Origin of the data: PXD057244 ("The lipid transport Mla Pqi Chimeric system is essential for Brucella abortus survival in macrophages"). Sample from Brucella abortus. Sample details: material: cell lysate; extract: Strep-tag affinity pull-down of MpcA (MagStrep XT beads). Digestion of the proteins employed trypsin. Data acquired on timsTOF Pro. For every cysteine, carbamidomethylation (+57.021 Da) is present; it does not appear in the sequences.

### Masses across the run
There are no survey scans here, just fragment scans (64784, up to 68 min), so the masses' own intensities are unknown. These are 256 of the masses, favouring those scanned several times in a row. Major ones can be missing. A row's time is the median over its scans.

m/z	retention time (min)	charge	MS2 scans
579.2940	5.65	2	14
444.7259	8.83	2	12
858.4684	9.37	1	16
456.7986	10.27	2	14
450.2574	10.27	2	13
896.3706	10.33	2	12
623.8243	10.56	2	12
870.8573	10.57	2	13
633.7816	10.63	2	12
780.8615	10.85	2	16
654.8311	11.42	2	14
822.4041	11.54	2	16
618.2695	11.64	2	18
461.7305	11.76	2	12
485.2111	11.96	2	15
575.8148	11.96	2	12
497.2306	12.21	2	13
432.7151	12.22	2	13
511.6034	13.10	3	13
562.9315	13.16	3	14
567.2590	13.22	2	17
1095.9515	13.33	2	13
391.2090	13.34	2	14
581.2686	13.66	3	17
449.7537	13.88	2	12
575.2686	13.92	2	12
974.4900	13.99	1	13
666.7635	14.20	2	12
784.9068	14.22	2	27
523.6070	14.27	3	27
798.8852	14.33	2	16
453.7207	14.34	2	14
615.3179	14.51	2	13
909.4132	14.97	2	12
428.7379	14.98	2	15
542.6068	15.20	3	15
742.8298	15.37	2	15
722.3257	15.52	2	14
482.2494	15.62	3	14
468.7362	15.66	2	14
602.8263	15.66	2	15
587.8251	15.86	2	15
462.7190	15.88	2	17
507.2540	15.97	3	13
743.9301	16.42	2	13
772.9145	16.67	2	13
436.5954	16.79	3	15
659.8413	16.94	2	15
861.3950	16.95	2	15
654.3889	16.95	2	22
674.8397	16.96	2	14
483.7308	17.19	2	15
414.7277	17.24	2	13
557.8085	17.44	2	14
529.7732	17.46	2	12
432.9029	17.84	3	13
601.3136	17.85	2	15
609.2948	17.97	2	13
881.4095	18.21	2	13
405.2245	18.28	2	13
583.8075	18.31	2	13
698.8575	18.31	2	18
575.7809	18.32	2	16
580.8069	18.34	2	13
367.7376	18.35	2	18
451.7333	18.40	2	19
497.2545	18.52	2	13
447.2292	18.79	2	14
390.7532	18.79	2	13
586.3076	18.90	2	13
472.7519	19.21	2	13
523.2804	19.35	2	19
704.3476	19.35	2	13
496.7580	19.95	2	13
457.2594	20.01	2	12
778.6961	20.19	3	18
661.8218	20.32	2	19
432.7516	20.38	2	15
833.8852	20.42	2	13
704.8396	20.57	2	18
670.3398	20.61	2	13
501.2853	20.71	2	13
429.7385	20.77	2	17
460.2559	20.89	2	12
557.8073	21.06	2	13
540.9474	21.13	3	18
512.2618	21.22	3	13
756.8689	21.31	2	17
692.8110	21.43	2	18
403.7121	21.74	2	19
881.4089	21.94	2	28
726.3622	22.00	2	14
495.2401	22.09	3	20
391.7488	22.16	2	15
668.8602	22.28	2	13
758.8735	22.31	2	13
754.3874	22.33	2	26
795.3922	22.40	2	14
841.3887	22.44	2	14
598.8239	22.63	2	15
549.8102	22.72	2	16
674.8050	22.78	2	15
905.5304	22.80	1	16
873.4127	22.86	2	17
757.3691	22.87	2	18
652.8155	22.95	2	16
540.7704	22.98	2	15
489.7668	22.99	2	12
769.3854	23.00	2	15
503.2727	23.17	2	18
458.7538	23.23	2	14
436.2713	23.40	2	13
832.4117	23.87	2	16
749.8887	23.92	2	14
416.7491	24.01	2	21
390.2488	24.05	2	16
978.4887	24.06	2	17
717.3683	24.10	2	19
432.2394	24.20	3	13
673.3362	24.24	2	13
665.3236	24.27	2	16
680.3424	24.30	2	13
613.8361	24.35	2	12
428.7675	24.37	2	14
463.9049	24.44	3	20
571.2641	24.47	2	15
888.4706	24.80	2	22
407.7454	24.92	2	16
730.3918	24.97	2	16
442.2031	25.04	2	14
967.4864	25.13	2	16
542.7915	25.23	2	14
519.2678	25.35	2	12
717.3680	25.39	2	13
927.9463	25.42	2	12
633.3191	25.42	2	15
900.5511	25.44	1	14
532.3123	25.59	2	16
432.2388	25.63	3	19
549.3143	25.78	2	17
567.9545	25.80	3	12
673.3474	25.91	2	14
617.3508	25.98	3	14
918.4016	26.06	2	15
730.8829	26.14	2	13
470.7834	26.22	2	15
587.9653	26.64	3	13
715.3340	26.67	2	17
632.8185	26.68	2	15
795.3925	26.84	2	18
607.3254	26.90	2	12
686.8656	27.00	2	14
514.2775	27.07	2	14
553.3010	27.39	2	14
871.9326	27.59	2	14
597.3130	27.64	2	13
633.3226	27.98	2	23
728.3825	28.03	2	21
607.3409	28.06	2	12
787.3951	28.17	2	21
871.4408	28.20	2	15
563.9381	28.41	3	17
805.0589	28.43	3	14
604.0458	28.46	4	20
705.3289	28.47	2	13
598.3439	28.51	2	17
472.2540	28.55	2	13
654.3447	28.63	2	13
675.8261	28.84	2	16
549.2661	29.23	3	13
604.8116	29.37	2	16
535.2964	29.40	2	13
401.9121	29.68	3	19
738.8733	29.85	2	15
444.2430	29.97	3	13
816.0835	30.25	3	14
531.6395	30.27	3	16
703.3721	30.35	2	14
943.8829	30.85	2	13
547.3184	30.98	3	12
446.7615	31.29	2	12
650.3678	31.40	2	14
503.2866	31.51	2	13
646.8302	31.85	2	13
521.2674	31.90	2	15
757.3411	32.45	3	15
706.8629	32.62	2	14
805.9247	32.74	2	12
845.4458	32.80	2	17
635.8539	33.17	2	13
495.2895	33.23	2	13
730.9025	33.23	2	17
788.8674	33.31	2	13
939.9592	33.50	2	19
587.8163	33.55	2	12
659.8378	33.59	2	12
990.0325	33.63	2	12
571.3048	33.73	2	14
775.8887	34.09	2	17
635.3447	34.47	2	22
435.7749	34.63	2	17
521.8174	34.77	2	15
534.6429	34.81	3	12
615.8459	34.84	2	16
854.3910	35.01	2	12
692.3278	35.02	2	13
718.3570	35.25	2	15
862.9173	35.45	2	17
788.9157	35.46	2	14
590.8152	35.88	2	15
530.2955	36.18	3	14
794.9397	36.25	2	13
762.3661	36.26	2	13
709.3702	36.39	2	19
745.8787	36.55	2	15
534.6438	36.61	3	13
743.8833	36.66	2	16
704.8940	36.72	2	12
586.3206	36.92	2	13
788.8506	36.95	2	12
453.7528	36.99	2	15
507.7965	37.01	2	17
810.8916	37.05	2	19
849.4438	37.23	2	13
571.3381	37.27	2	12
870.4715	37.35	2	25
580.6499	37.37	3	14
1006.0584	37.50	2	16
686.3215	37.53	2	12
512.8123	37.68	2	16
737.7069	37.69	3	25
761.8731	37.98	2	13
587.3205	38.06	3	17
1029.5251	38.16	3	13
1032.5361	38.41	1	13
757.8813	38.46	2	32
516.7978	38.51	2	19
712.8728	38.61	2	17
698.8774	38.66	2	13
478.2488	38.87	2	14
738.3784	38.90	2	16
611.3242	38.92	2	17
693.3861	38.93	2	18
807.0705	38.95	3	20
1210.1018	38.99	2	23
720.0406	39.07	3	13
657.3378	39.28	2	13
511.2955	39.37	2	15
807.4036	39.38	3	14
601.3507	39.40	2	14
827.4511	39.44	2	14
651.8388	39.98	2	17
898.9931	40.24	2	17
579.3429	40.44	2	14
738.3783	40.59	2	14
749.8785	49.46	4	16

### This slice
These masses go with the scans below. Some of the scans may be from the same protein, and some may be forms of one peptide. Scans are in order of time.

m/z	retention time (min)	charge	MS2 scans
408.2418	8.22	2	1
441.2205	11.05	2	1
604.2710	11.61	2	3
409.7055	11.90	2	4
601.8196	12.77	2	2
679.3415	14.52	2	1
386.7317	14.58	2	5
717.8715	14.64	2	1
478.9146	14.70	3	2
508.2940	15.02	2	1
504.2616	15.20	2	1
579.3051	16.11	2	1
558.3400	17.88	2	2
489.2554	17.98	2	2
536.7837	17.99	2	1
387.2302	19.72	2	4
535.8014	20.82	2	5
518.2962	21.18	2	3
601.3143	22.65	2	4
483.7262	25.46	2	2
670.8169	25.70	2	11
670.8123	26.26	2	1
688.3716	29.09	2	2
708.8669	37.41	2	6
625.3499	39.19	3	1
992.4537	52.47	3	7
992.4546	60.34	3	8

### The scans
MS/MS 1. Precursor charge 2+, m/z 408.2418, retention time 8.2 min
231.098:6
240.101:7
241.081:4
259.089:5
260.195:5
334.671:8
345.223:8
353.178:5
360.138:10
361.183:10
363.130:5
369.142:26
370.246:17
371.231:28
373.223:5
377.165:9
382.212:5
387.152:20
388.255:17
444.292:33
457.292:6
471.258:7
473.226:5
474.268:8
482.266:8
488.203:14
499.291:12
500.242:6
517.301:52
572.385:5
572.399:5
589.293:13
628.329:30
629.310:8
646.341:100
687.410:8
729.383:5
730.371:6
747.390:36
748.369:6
Proposed peptide: AGDKVIGR
ID confidence: fairly confident, 90%
Peak annotations:
345.223 → y3
444.292 → y4
572.385 → y5
687.410 → y6
471.258 → b5

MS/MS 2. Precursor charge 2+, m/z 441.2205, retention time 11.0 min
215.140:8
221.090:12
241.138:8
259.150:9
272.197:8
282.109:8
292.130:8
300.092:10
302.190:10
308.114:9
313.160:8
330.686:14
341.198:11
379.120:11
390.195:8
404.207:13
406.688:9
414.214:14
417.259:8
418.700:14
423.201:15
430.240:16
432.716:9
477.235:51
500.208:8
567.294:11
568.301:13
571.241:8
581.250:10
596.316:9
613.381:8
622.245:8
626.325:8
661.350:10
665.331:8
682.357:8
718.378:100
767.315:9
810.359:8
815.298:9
Proposed peptide: YGALSNEK
ID confidence: confident, 99%
Peak annotations:
390.195 → y3
477.235 → y4
661.350 → y6
718.378 → y7
221.090 → b2
292.130 → b3
432.716 → p-NH3++

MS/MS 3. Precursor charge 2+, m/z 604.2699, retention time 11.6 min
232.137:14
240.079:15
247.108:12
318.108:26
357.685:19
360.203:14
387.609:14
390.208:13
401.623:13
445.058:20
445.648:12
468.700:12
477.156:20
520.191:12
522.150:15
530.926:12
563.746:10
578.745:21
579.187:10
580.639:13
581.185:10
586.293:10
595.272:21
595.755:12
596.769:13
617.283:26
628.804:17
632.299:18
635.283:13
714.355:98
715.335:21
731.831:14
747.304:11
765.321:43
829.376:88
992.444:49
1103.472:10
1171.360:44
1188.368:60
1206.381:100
Proposed peptide: NTYDPEQANR
ID confidence: fairly confident, 90%
Peak annotations:
360.203 → y3
714.355 → y6
357.685 → y6++
829.376 → y7
992.444 → y8
477.156 → b4-NH3
595.272 → p-H2O++
595.755 → p-NH3++

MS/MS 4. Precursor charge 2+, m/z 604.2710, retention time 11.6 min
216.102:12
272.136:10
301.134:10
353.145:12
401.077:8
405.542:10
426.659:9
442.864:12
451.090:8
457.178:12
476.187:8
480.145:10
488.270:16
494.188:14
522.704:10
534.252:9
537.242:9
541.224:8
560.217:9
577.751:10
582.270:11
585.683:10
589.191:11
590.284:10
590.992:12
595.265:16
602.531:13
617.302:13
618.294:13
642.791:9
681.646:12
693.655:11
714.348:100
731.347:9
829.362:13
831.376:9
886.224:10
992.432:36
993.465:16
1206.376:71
Proposed peptide: NTYDPEQANR
ID confidence: fairly confident, 90%
Peak annotations:
617.302 → y5
714.348 → y6
992.432 → y8
494.188 → b4
272.136 → y2-NH3
476.187 → b4-H2O
595.265 → p-H2O++

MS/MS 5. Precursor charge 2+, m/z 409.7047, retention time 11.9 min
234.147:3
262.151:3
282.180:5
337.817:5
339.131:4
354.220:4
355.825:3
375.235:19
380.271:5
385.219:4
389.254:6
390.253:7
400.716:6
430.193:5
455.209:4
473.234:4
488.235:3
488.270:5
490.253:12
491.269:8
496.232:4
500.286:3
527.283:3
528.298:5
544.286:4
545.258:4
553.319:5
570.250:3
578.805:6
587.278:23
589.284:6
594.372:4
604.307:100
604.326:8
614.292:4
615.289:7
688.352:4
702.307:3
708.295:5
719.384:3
Proposed peptide: DVNDLSR
ID confidence: confident, 99%
Peak annotations:
262.151 → y2
375.235 → y3
490.253 → y4
604.307 → y5
473.234 → y4-NH3
587.278 → y5-NH3
430.193 → int(NDLS)

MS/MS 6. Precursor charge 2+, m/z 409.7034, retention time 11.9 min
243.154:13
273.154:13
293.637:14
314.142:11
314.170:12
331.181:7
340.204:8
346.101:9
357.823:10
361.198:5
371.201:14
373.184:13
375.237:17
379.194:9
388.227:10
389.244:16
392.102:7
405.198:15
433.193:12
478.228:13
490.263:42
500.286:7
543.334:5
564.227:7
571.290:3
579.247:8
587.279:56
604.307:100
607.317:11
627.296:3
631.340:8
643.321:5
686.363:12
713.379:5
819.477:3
Same precursor as scan 5 and at about the same time. The peaks in common include that scan's y3, y4 and y5.
Proposed peptide: DVNDLSR
ID confidence: fairly confident, 95%
Peak annotations:
375.237 → y3
490.263 → y4
604.307 → y5
587.279 → y5-NH3

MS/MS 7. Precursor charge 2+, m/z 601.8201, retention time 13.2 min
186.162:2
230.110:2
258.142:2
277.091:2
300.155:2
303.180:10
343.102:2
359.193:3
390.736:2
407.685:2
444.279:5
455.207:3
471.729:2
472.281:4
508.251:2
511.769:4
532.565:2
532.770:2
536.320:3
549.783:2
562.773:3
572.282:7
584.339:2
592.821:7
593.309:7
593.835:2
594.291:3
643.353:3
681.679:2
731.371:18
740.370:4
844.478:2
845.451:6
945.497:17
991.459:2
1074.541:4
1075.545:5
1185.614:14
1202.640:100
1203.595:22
Proposed peptide: KETIEAVEQR
ID confidence: confident, 99%
Peak annotations:
303.180 → y2
731.371 → y6
945.497 → y8
1074.541 → y9
258.142 → b2
359.193 → b3
472.281 → b4
592.821 → p-H2O++
593.309 → p-NH3++
1202.640 → p
300.155 → int(EAV)
1075.545 → y9 isotope

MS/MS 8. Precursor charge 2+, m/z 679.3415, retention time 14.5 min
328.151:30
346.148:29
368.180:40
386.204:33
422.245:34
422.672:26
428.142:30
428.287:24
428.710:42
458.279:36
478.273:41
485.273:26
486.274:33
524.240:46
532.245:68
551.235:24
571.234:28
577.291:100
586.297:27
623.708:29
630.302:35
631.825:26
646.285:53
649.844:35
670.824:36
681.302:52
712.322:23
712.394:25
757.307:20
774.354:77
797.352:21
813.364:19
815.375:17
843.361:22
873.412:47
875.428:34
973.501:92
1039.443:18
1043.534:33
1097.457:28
Proposed peptide: SVQAVVQNQDNR
ID confidence: confident, 99%
Peak annotations:
532.245 → y4
646.285 → y5
774.354 → y6
873.412 → y7
1043.534 → y9
586.297 → y10++
386.204 → b4
485.273 → b5
712.394 → b7
577.291 → y10-H2O++
670.824 → p-NH3++

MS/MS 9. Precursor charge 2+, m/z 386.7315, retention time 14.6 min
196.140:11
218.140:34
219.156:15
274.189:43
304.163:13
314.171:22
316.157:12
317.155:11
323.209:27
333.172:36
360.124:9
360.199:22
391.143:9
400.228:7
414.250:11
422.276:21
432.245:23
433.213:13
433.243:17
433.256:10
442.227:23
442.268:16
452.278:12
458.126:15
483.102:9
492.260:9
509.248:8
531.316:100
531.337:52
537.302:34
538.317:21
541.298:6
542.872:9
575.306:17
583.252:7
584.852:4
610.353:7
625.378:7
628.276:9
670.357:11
Proposed peptide: no peptide assigned

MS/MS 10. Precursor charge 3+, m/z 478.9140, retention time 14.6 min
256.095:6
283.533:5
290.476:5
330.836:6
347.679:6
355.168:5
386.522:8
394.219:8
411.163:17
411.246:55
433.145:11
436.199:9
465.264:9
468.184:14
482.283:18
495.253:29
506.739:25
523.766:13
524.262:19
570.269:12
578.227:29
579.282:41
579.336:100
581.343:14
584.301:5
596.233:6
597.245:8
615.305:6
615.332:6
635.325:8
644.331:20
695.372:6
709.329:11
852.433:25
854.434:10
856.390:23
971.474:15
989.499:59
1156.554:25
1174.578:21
Proposed peptide: FLQGHGTDPAHVR
ID confidence: confident, 99%
Peak annotations:
411.246 → y3
482.283 → y4
579.336 → y5
347.679 → y6++
852.433 → y8
989.499 → y9
495.253 → y9++
523.766 → y10++
1174.578 → y11
644.331 → y12++
856.390 → b8
394.219 → y3-NH3
465.264 → y4-NH3
971.474 → y9-H2O
1156.554 → y11-H2O
579.282 → y11-NH3++
635.325 → y12-H2O++
411.163 → int(HGTD)

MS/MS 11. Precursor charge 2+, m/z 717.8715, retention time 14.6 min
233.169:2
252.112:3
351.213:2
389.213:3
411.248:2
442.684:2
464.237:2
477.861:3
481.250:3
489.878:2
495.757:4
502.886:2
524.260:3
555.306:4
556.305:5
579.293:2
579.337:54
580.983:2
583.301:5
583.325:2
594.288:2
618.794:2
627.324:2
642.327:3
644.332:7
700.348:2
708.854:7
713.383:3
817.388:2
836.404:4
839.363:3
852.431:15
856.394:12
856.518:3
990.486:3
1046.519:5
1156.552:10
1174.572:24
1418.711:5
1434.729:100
The same neutral mass as scan 10, in a different charge state and at about the same time. The peaks in common include that scan's b8, y3, y5, y8, y11 and y12++.
Proposed peptide: FLQGHGTDPAHVR
ID confidence: fairly confident, 90%
Peak annotations:
411.248 → y3
579.337 → y5
852.431 → y8
1046.519 → y10
1174.572 → y11
644.332 → y12++
389.213 → b3
583.301 → b5
856.394 → b8
1156.552 → y11-H2O
839.363 → b8-NH3
233.169 → a2
555.306 → a5
708.854 → p-H2O++
1434.729 → p
252.112 → int(GHG)

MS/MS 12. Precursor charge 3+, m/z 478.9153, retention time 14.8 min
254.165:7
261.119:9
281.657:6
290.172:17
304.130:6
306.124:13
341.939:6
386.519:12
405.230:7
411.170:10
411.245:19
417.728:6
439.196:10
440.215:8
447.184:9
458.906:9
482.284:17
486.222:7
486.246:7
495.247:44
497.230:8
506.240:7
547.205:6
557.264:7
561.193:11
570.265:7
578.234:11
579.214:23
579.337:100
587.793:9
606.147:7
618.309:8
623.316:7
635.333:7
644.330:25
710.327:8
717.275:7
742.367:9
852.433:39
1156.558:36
Same precursor as scan 10 and at about the same time. Recurring here: scan 10's y3, y4, y5, y8, y9++ and y12++.
Proposed peptide: FLQGHGTDPAHVR
ID confidence: confident, 99%
Peak annotations:
411.245 → y3
482.284 → y4
579.337 → y5
290.172 → y5++
852.433 → y8
495.247 → y9++
587.793 → y11++
644.330 → y12++
281.657 → y5-NH3++
486.246 → y9-H2O++
1156.558 → y11-H2O
635.333 → y12-H2O++

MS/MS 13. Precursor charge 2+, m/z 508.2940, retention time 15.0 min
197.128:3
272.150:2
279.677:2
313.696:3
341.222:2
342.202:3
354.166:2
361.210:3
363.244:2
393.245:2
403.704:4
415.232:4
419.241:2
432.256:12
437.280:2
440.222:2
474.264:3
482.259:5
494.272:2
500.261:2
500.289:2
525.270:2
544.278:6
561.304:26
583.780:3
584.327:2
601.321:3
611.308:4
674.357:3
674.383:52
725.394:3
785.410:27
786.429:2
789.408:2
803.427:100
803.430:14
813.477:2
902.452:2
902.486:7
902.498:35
Proposed peptide: LVELEKER
ID confidence: confident, 99%
Peak annotations:
432.256 → y3
561.304 → y4
674.383 → y5
803.427 → y6
902.498 → y7
342.202 → b3
584.327 → b5
415.232 → y3-NH3
544.278 → y4-NH3
272.150 → y4-H2O++
785.410 → y6-H2O
437.280 → b4-H2O

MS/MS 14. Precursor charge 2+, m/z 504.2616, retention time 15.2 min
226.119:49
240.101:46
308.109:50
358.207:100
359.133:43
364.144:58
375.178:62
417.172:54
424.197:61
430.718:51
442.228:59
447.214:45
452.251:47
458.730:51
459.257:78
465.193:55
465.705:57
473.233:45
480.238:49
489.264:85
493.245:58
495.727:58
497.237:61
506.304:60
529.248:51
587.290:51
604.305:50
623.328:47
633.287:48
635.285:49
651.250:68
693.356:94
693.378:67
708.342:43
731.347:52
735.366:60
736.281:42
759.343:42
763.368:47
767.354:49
Proposed peptide: NSLAYTPNK
ID confidence: fairly confident, 90%
Peak annotations:
358.207 → y3
459.257 → y4
693.356 → y6
442.228 → y4-NH3
604.305 → y5-H2O
633.287 → b6-NH3

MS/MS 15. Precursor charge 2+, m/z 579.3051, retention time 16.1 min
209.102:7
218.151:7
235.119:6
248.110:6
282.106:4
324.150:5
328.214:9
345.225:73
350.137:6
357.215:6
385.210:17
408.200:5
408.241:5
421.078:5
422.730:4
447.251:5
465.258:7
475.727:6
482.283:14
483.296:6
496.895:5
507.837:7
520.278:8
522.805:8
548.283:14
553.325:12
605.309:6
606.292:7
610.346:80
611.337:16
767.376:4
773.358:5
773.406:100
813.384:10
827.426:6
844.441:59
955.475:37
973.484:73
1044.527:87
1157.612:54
Proposed peptide: LAEAYGAHGIR
ID confidence: confident, 99%
Peak annotations:
345.225 → y3
482.283 → y4
553.325 → y5
610.346 → y6
773.406 → y7
844.441 → y8
422.730 → y8++
973.484 → y9
1044.527 → y10
385.210 → b4
813.384 → b8
465.258 → y4-NH3
827.426 → y8-NH3
955.475 → y9-H2O
357.215 → a4
1157.612 → p
209.102 → int(AH)

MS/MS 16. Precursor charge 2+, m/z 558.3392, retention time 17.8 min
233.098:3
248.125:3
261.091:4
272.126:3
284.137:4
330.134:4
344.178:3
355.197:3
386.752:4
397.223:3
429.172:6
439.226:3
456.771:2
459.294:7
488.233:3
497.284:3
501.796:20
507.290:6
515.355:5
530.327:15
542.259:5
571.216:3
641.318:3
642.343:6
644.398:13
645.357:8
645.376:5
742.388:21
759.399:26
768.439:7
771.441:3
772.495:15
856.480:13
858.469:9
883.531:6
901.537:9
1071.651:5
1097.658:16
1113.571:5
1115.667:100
Proposed peptide: LTEKEAAIIK
ID confidence: confident, 99%
Peak annotations:
515.355 → y5
644.398 → y6
772.495 → y7
386.752 → y7++
901.537 → y8
501.796 → y9++
344.178 → b3
856.480 → b8
883.531 → y8-H2O
1115.667 → p
272.126 → int(EAA)
488.233 → int(TEKE)

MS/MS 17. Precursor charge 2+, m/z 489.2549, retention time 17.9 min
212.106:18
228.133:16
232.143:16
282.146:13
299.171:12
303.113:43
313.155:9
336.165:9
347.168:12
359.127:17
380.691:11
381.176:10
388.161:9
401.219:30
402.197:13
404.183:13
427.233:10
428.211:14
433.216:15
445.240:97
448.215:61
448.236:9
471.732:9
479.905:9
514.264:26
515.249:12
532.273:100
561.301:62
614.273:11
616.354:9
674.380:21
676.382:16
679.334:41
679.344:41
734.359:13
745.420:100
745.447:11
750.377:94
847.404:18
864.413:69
Proposed peptide: LNAFSPNSK
ID confidence: confident, 99%
Peak annotations:
445.240 → y4
532.273 → y5
679.344 → y6
750.377 → y7
864.413 → y8
228.133 → b2
299.171 → b3
427.233 → y4-H2O
428.211 → y4-NH3
514.264 → y5-H2O
515.249 → y5-NH3
282.146 → b3-NH3
Probably co-isolated: ACALITDGR, charge 2, m/z 488.75; its peaks: b3 303.113, y3 347.168, y4 448.215, y5 561.301, y6 674.380, y7 745.420

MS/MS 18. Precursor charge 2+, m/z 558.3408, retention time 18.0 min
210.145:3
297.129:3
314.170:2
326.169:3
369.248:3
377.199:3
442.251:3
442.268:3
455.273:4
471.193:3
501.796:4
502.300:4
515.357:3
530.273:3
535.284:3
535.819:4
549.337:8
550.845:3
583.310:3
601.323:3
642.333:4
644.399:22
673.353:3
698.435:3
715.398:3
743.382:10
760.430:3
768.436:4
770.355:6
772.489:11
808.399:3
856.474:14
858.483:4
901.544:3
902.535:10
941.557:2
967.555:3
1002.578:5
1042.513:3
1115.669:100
Same precursor as scan 16 and at about the same time. The peaks in common include scan 16's b8, y5, y6, y7, y8 and y9++.
Proposed peptide: LTEKEAAIIK
ID confidence: confident, 99%
Peak annotations:
515.357 → y5
644.399 → y6
772.489 → y7
901.544 → y8
1002.578 → y9
501.796 → y9++
601.323 → b5
743.382 → b7
856.474 → b8
442.268 → y8-H2O++
326.169 → b3-H2O
583.310 → b5-H2O
715.398 → a7
549.337 → p-H2O++
1115.669 → p
369.248 → int(AAII)
502.300 → y9++ isotope

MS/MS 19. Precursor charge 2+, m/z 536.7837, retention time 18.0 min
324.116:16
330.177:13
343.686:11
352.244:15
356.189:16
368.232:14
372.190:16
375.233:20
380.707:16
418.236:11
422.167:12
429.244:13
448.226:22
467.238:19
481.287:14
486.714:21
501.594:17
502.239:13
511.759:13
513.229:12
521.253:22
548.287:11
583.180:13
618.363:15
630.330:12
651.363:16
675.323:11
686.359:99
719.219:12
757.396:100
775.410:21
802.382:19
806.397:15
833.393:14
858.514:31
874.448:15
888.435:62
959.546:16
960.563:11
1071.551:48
Proposed peptide: ALMAGPTNAAR
ID confidence: fairly confident, 90%
Peak annotations:
686.359 → y7
343.686 → y7++
757.396 → y8
888.435 → y9

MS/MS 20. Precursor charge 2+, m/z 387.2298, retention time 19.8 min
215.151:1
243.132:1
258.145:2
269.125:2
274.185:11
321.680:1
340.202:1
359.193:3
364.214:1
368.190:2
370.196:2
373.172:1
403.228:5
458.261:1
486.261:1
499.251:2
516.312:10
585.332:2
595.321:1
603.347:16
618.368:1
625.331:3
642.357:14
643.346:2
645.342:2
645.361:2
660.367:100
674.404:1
Proposed peptide: IGSLEVR
ID confidence: confident, 99%
Peak annotations:
274.185 → y2
403.228 → y3
516.312 → y4
603.347 → y5
660.367 → y6
258.145 → b3
585.332 → y5-H2O
642.357 → y6-H2O
643.346 → y6-NH3
321.680 → y6-H2O++
243.132 → int(LE)

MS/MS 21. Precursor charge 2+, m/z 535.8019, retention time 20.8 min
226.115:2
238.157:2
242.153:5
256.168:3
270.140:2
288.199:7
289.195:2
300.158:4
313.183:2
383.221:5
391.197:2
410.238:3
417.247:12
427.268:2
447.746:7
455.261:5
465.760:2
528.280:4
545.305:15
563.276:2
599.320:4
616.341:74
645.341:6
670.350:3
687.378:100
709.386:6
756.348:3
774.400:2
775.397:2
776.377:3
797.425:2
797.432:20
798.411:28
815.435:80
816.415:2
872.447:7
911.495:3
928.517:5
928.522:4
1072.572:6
Proposed peptide: AAIQAAQELR
ID confidence: confident, 99%
Peak annotations:
417.247 → y3
545.305 → y4
616.341 → y5
687.378 → y6
815.435 → y7
928.522 → y8
256.168 → b3
455.261 → b5
528.280 → y4-NH3
599.320 → y5-NH3
300.158 → y5-NH3++
670.350 → y6-NH3
797.425 → y7-H2O
798.411 → y7-NH3
911.495 → y8-NH3
238.157 → b3-H2O
427.268 → a5

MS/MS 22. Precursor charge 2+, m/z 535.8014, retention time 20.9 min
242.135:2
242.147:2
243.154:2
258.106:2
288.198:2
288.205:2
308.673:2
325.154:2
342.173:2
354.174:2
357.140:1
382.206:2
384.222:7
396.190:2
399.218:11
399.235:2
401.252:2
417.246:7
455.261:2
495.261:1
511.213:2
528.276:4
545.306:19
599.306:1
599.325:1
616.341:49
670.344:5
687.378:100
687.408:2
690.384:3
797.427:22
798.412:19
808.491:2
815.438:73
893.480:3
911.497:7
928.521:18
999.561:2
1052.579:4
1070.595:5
Same precursor as scan 21 and at about the same time. The peaks in common include that scan's b5, y3, y4, y5, y6, y7 and y8.
Proposed peptide: AAIQAAQELR
ID confidence: confident, 99%
Peak annotations:
288.205 → y2
417.246 → y3
545.306 → y4
616.341 → y5
308.673 → y5++
687.378 → y6
815.438 → y7
928.521 → y8
999.561 → y9
384.222 → b4
455.261 → b5
399.235 → y3-H2O
528.276 → y4-NH3
670.344 → y6-NH3
797.427 → y7-H2O
798.412 → y7-NH3
399.218 → y7-H2O++
911.497 → y8-NH3
1070.595 → p
258.106 → int(QE)

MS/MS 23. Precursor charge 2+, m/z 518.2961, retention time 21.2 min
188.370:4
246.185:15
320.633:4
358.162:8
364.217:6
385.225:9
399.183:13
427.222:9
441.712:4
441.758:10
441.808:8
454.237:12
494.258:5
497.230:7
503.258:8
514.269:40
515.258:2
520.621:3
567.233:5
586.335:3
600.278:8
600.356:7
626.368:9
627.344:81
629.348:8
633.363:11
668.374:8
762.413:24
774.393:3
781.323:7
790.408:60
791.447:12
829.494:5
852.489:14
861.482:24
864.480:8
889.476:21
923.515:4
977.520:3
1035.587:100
Proposed peptide: unidentified

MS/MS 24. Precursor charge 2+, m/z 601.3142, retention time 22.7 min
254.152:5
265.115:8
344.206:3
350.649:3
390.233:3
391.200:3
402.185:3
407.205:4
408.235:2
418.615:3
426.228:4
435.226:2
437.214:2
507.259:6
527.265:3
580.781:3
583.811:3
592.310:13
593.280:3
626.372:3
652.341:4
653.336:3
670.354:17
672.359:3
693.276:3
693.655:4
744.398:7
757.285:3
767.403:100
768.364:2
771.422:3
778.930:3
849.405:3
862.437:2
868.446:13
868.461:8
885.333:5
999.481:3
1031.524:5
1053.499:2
Proposed peptide: GIYTPPETAPR
ID confidence: fairly confident, 90%
Peak annotations:
670.354 → y6
767.403 → y7
868.446 → y8
1031.524 → y9
435.226 → b4
652.341 → y6-H2O
653.336 → y6-NH3
507.259 → y9-H2O++
592.310 → p-H2O++

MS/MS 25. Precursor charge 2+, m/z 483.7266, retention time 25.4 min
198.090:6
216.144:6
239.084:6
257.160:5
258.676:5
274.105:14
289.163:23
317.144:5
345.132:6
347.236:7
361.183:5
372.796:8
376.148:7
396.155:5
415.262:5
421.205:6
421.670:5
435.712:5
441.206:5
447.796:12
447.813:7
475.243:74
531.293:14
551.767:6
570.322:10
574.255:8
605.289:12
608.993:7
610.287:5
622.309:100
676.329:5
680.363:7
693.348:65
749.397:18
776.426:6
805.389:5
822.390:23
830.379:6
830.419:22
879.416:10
Proposed peptide: SGEAFWNR
ID confidence: confident, 99%
Peak annotations:
289.163 → y2
475.243 → y3
622.309 → y4
693.348 → y5
822.390 → y6
879.416 → y7
274.105 → b3
605.289 → y4-NH3
676.329 → y5-NH3

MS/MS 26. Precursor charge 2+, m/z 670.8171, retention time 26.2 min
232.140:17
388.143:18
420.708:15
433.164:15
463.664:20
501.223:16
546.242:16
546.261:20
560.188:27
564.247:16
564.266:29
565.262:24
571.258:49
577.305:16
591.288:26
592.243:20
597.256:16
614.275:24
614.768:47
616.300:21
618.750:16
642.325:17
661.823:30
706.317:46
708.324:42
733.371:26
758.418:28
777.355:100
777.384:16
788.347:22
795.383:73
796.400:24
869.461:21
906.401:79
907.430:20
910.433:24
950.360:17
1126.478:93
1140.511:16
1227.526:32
Proposed peptide: LTGYEADEVMGR
ID confidence: fairly confident, 90%
Peak annotations:
232.140 → y2
591.288 → y5
706.317 → y6
777.355 → y7
906.401 → y8
1126.478 → y10
1227.526 → y11
614.275 → y11++
564.266 → b5
546.261 → b5-H2O

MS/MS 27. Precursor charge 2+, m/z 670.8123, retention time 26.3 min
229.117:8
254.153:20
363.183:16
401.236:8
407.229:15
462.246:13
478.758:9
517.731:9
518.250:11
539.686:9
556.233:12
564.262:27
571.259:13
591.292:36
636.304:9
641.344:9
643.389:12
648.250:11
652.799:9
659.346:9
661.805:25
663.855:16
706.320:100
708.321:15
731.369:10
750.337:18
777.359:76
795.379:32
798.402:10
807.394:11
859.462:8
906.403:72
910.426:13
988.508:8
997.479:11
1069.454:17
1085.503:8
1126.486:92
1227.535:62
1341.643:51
The same precursor as scan 26 and at about the same time. Shared peaks include that scan's b5, y5, y6, y7, y8, y10 and y11.
Proposed peptide: LTGYEADEVMGR
ID confidence: confident, 99%
Peak annotations:
363.183 → y3
462.246 → y4
591.292 → y5
706.320 → y6
777.359 → y7
906.403 → y8
1069.454 → y9
1126.486 → y10
1227.535 → y11
564.262 → b5
750.337 → b7
254.153 → b3-H2O
661.805 → p-H2O++
229.117 → int(EV)

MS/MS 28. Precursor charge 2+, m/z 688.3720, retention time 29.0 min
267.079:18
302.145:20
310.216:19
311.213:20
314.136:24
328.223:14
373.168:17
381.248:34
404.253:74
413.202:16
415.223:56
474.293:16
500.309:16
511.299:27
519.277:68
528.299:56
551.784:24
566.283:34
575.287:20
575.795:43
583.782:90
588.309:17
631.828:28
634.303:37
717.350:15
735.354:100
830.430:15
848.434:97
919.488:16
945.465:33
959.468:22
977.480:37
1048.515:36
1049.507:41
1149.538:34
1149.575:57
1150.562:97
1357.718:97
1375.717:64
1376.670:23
Proposed peptide: unidentified

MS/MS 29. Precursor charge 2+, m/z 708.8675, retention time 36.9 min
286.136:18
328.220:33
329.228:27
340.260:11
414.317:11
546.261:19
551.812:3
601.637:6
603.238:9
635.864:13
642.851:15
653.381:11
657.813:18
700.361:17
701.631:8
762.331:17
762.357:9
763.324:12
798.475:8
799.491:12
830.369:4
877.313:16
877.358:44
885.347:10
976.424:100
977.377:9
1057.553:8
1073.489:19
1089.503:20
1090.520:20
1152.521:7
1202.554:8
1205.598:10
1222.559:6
Proposed peptide: TILIVDDDEDLR
ID confidence: fairly confident, 90%
Peak annotations:
762.331 → y6
877.358 → y7
976.424 → y8
1089.503 → y9
328.220 → b3
700.361 → p-NH3++
340.260 → int(ILI)

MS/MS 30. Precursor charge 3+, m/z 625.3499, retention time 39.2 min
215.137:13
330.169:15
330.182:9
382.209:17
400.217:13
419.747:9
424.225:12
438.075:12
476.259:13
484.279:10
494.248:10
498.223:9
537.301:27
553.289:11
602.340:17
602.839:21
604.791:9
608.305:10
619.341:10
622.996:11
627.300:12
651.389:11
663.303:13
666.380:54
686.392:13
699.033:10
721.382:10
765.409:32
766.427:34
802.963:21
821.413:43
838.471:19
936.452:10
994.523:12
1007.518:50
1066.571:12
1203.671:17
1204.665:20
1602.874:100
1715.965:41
Proposed peptide: SAIAAEKPIDIDIINYK
ID confidence: confident, 99%
Peak annotations:
424.225 → y3
537.301 → y4
765.409 → y6
1203.671 → y10
602.340 → y10++
666.380 → y11++
766.427 → y13++
1602.874 → y14
1715.965 → y15
619.341 → p-H2O+++
602.839 → y10++ isotope
1204.665 → y10 isotope

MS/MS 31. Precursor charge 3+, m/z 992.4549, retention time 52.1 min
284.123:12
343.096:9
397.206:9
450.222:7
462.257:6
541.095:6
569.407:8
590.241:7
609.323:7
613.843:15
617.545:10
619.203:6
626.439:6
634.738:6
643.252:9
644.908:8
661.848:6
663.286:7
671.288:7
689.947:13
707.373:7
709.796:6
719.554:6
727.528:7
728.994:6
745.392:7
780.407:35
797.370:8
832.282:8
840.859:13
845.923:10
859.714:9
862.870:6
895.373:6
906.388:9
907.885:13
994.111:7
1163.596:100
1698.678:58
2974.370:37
Proposed peptide: not identified

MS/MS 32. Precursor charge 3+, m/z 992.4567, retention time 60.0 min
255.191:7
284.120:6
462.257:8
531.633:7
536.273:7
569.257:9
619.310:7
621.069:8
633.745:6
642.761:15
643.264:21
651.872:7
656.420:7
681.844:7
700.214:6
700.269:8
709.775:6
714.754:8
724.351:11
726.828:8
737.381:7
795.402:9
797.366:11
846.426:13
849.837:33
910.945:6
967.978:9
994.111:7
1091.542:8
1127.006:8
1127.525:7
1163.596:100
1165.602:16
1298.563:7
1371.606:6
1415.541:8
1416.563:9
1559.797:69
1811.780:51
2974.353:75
Proposed peptide: no reliable match
Some peaks fit a peptide that may have been co-isolated: SHCIAEVENDEMPADLPSLAADFVESK, charge 3, m/z 992.12; its peaks: y4 462.257, y6 724.351, b7 797.366, y11 1163.596, y15 1559.797

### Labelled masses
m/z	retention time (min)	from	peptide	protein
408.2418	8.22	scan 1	AGDKVIGR	DNA-binding response regulator (Q57AP9)
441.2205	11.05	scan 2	YGALSNEK	BruAb2_0636
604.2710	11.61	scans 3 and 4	NTYDPEQANR	BruAb2_0636
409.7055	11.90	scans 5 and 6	DVNDLSR	ilvB
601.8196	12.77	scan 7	KETIEAVEQR	olsB
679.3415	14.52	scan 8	SVQAVVQNQDNR	cobN
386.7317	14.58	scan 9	unknown	-
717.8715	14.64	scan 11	FLQGHGTDPAHVR	BruAb2_0636
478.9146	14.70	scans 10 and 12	FLQGHGTDPAHVR	BruAb2_0636
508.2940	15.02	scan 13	LVELEKER	BruAb2_0636
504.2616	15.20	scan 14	NSLAYTPNK	ilvB
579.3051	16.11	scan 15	LAEAYGAHGIR	ilvB
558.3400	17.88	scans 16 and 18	LTEKEAAIIK	DNA-binding response regulator (Q57AP9)
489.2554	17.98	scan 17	LNAFSPNSK	ilvB
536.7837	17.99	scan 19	ALMAGPTNAAR	cobN
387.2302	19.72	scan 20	IGSLEVR	olsB
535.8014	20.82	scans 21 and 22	AAIQAAQELR	olsB
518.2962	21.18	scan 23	unknown	-
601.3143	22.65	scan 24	GIYTPPETAPR	ilvB
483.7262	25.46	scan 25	SGEAFWNR	BruAb2_0636
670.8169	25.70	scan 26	LTGYEADEVMGR	BruAb2_0636
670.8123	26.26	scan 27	LTGYEADEVMGR	BruAb2_0636
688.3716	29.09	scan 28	unknown	-
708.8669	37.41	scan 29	TILIVDDDEDLR	DNA-binding response regulator (Q57AP9)
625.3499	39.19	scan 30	SAIAAEKPIDIDIINYK	BruAb2_0636
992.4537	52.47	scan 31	unknown	-
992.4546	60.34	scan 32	unknown	-

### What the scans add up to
- Scans 1, 16, 18 and 29: 3 peptides of DNA-binding response regulator (BruAb1_1981, Q57AP9). These scans cover residues 5-16, 155-164 and 169-176 of its 227 residues.
- Scans 2, 3, 4, 10, 11, 12, 13, 25, 26, 27 and 30: 7 peptides of Blue-light-activated histidine kinase (BruAb2_0636, Q577Y7). These scans cover residues 56-67, 71-83, 87-103, 105-112, 142-149, 307-316 and 392-399 of its 489 residues.
- Scans 5, 6, 14, 15, 17 and 24: 5 peptides of Acetolactate synthase (ilvB, Q57CB8). These scans cover residues 154-160, 190-200, 311-319, 381-389 and 528-538 of its 607 residues.
- Scans 7, 20, 21 and 22: 3 peptides of L-ornithine N(alpha)-acyltransferase (olsB, Q2YNY9). These scans cover residues 23-29, 35-44 and 56-65 of its 281 residues.
- Scans 8 and 19: 2 peptides of Cobaltochelatase subunit CobN (cobN, Q57CJ2). These scans cover residues 434-444 and 1081-1092 of its 1263 residues.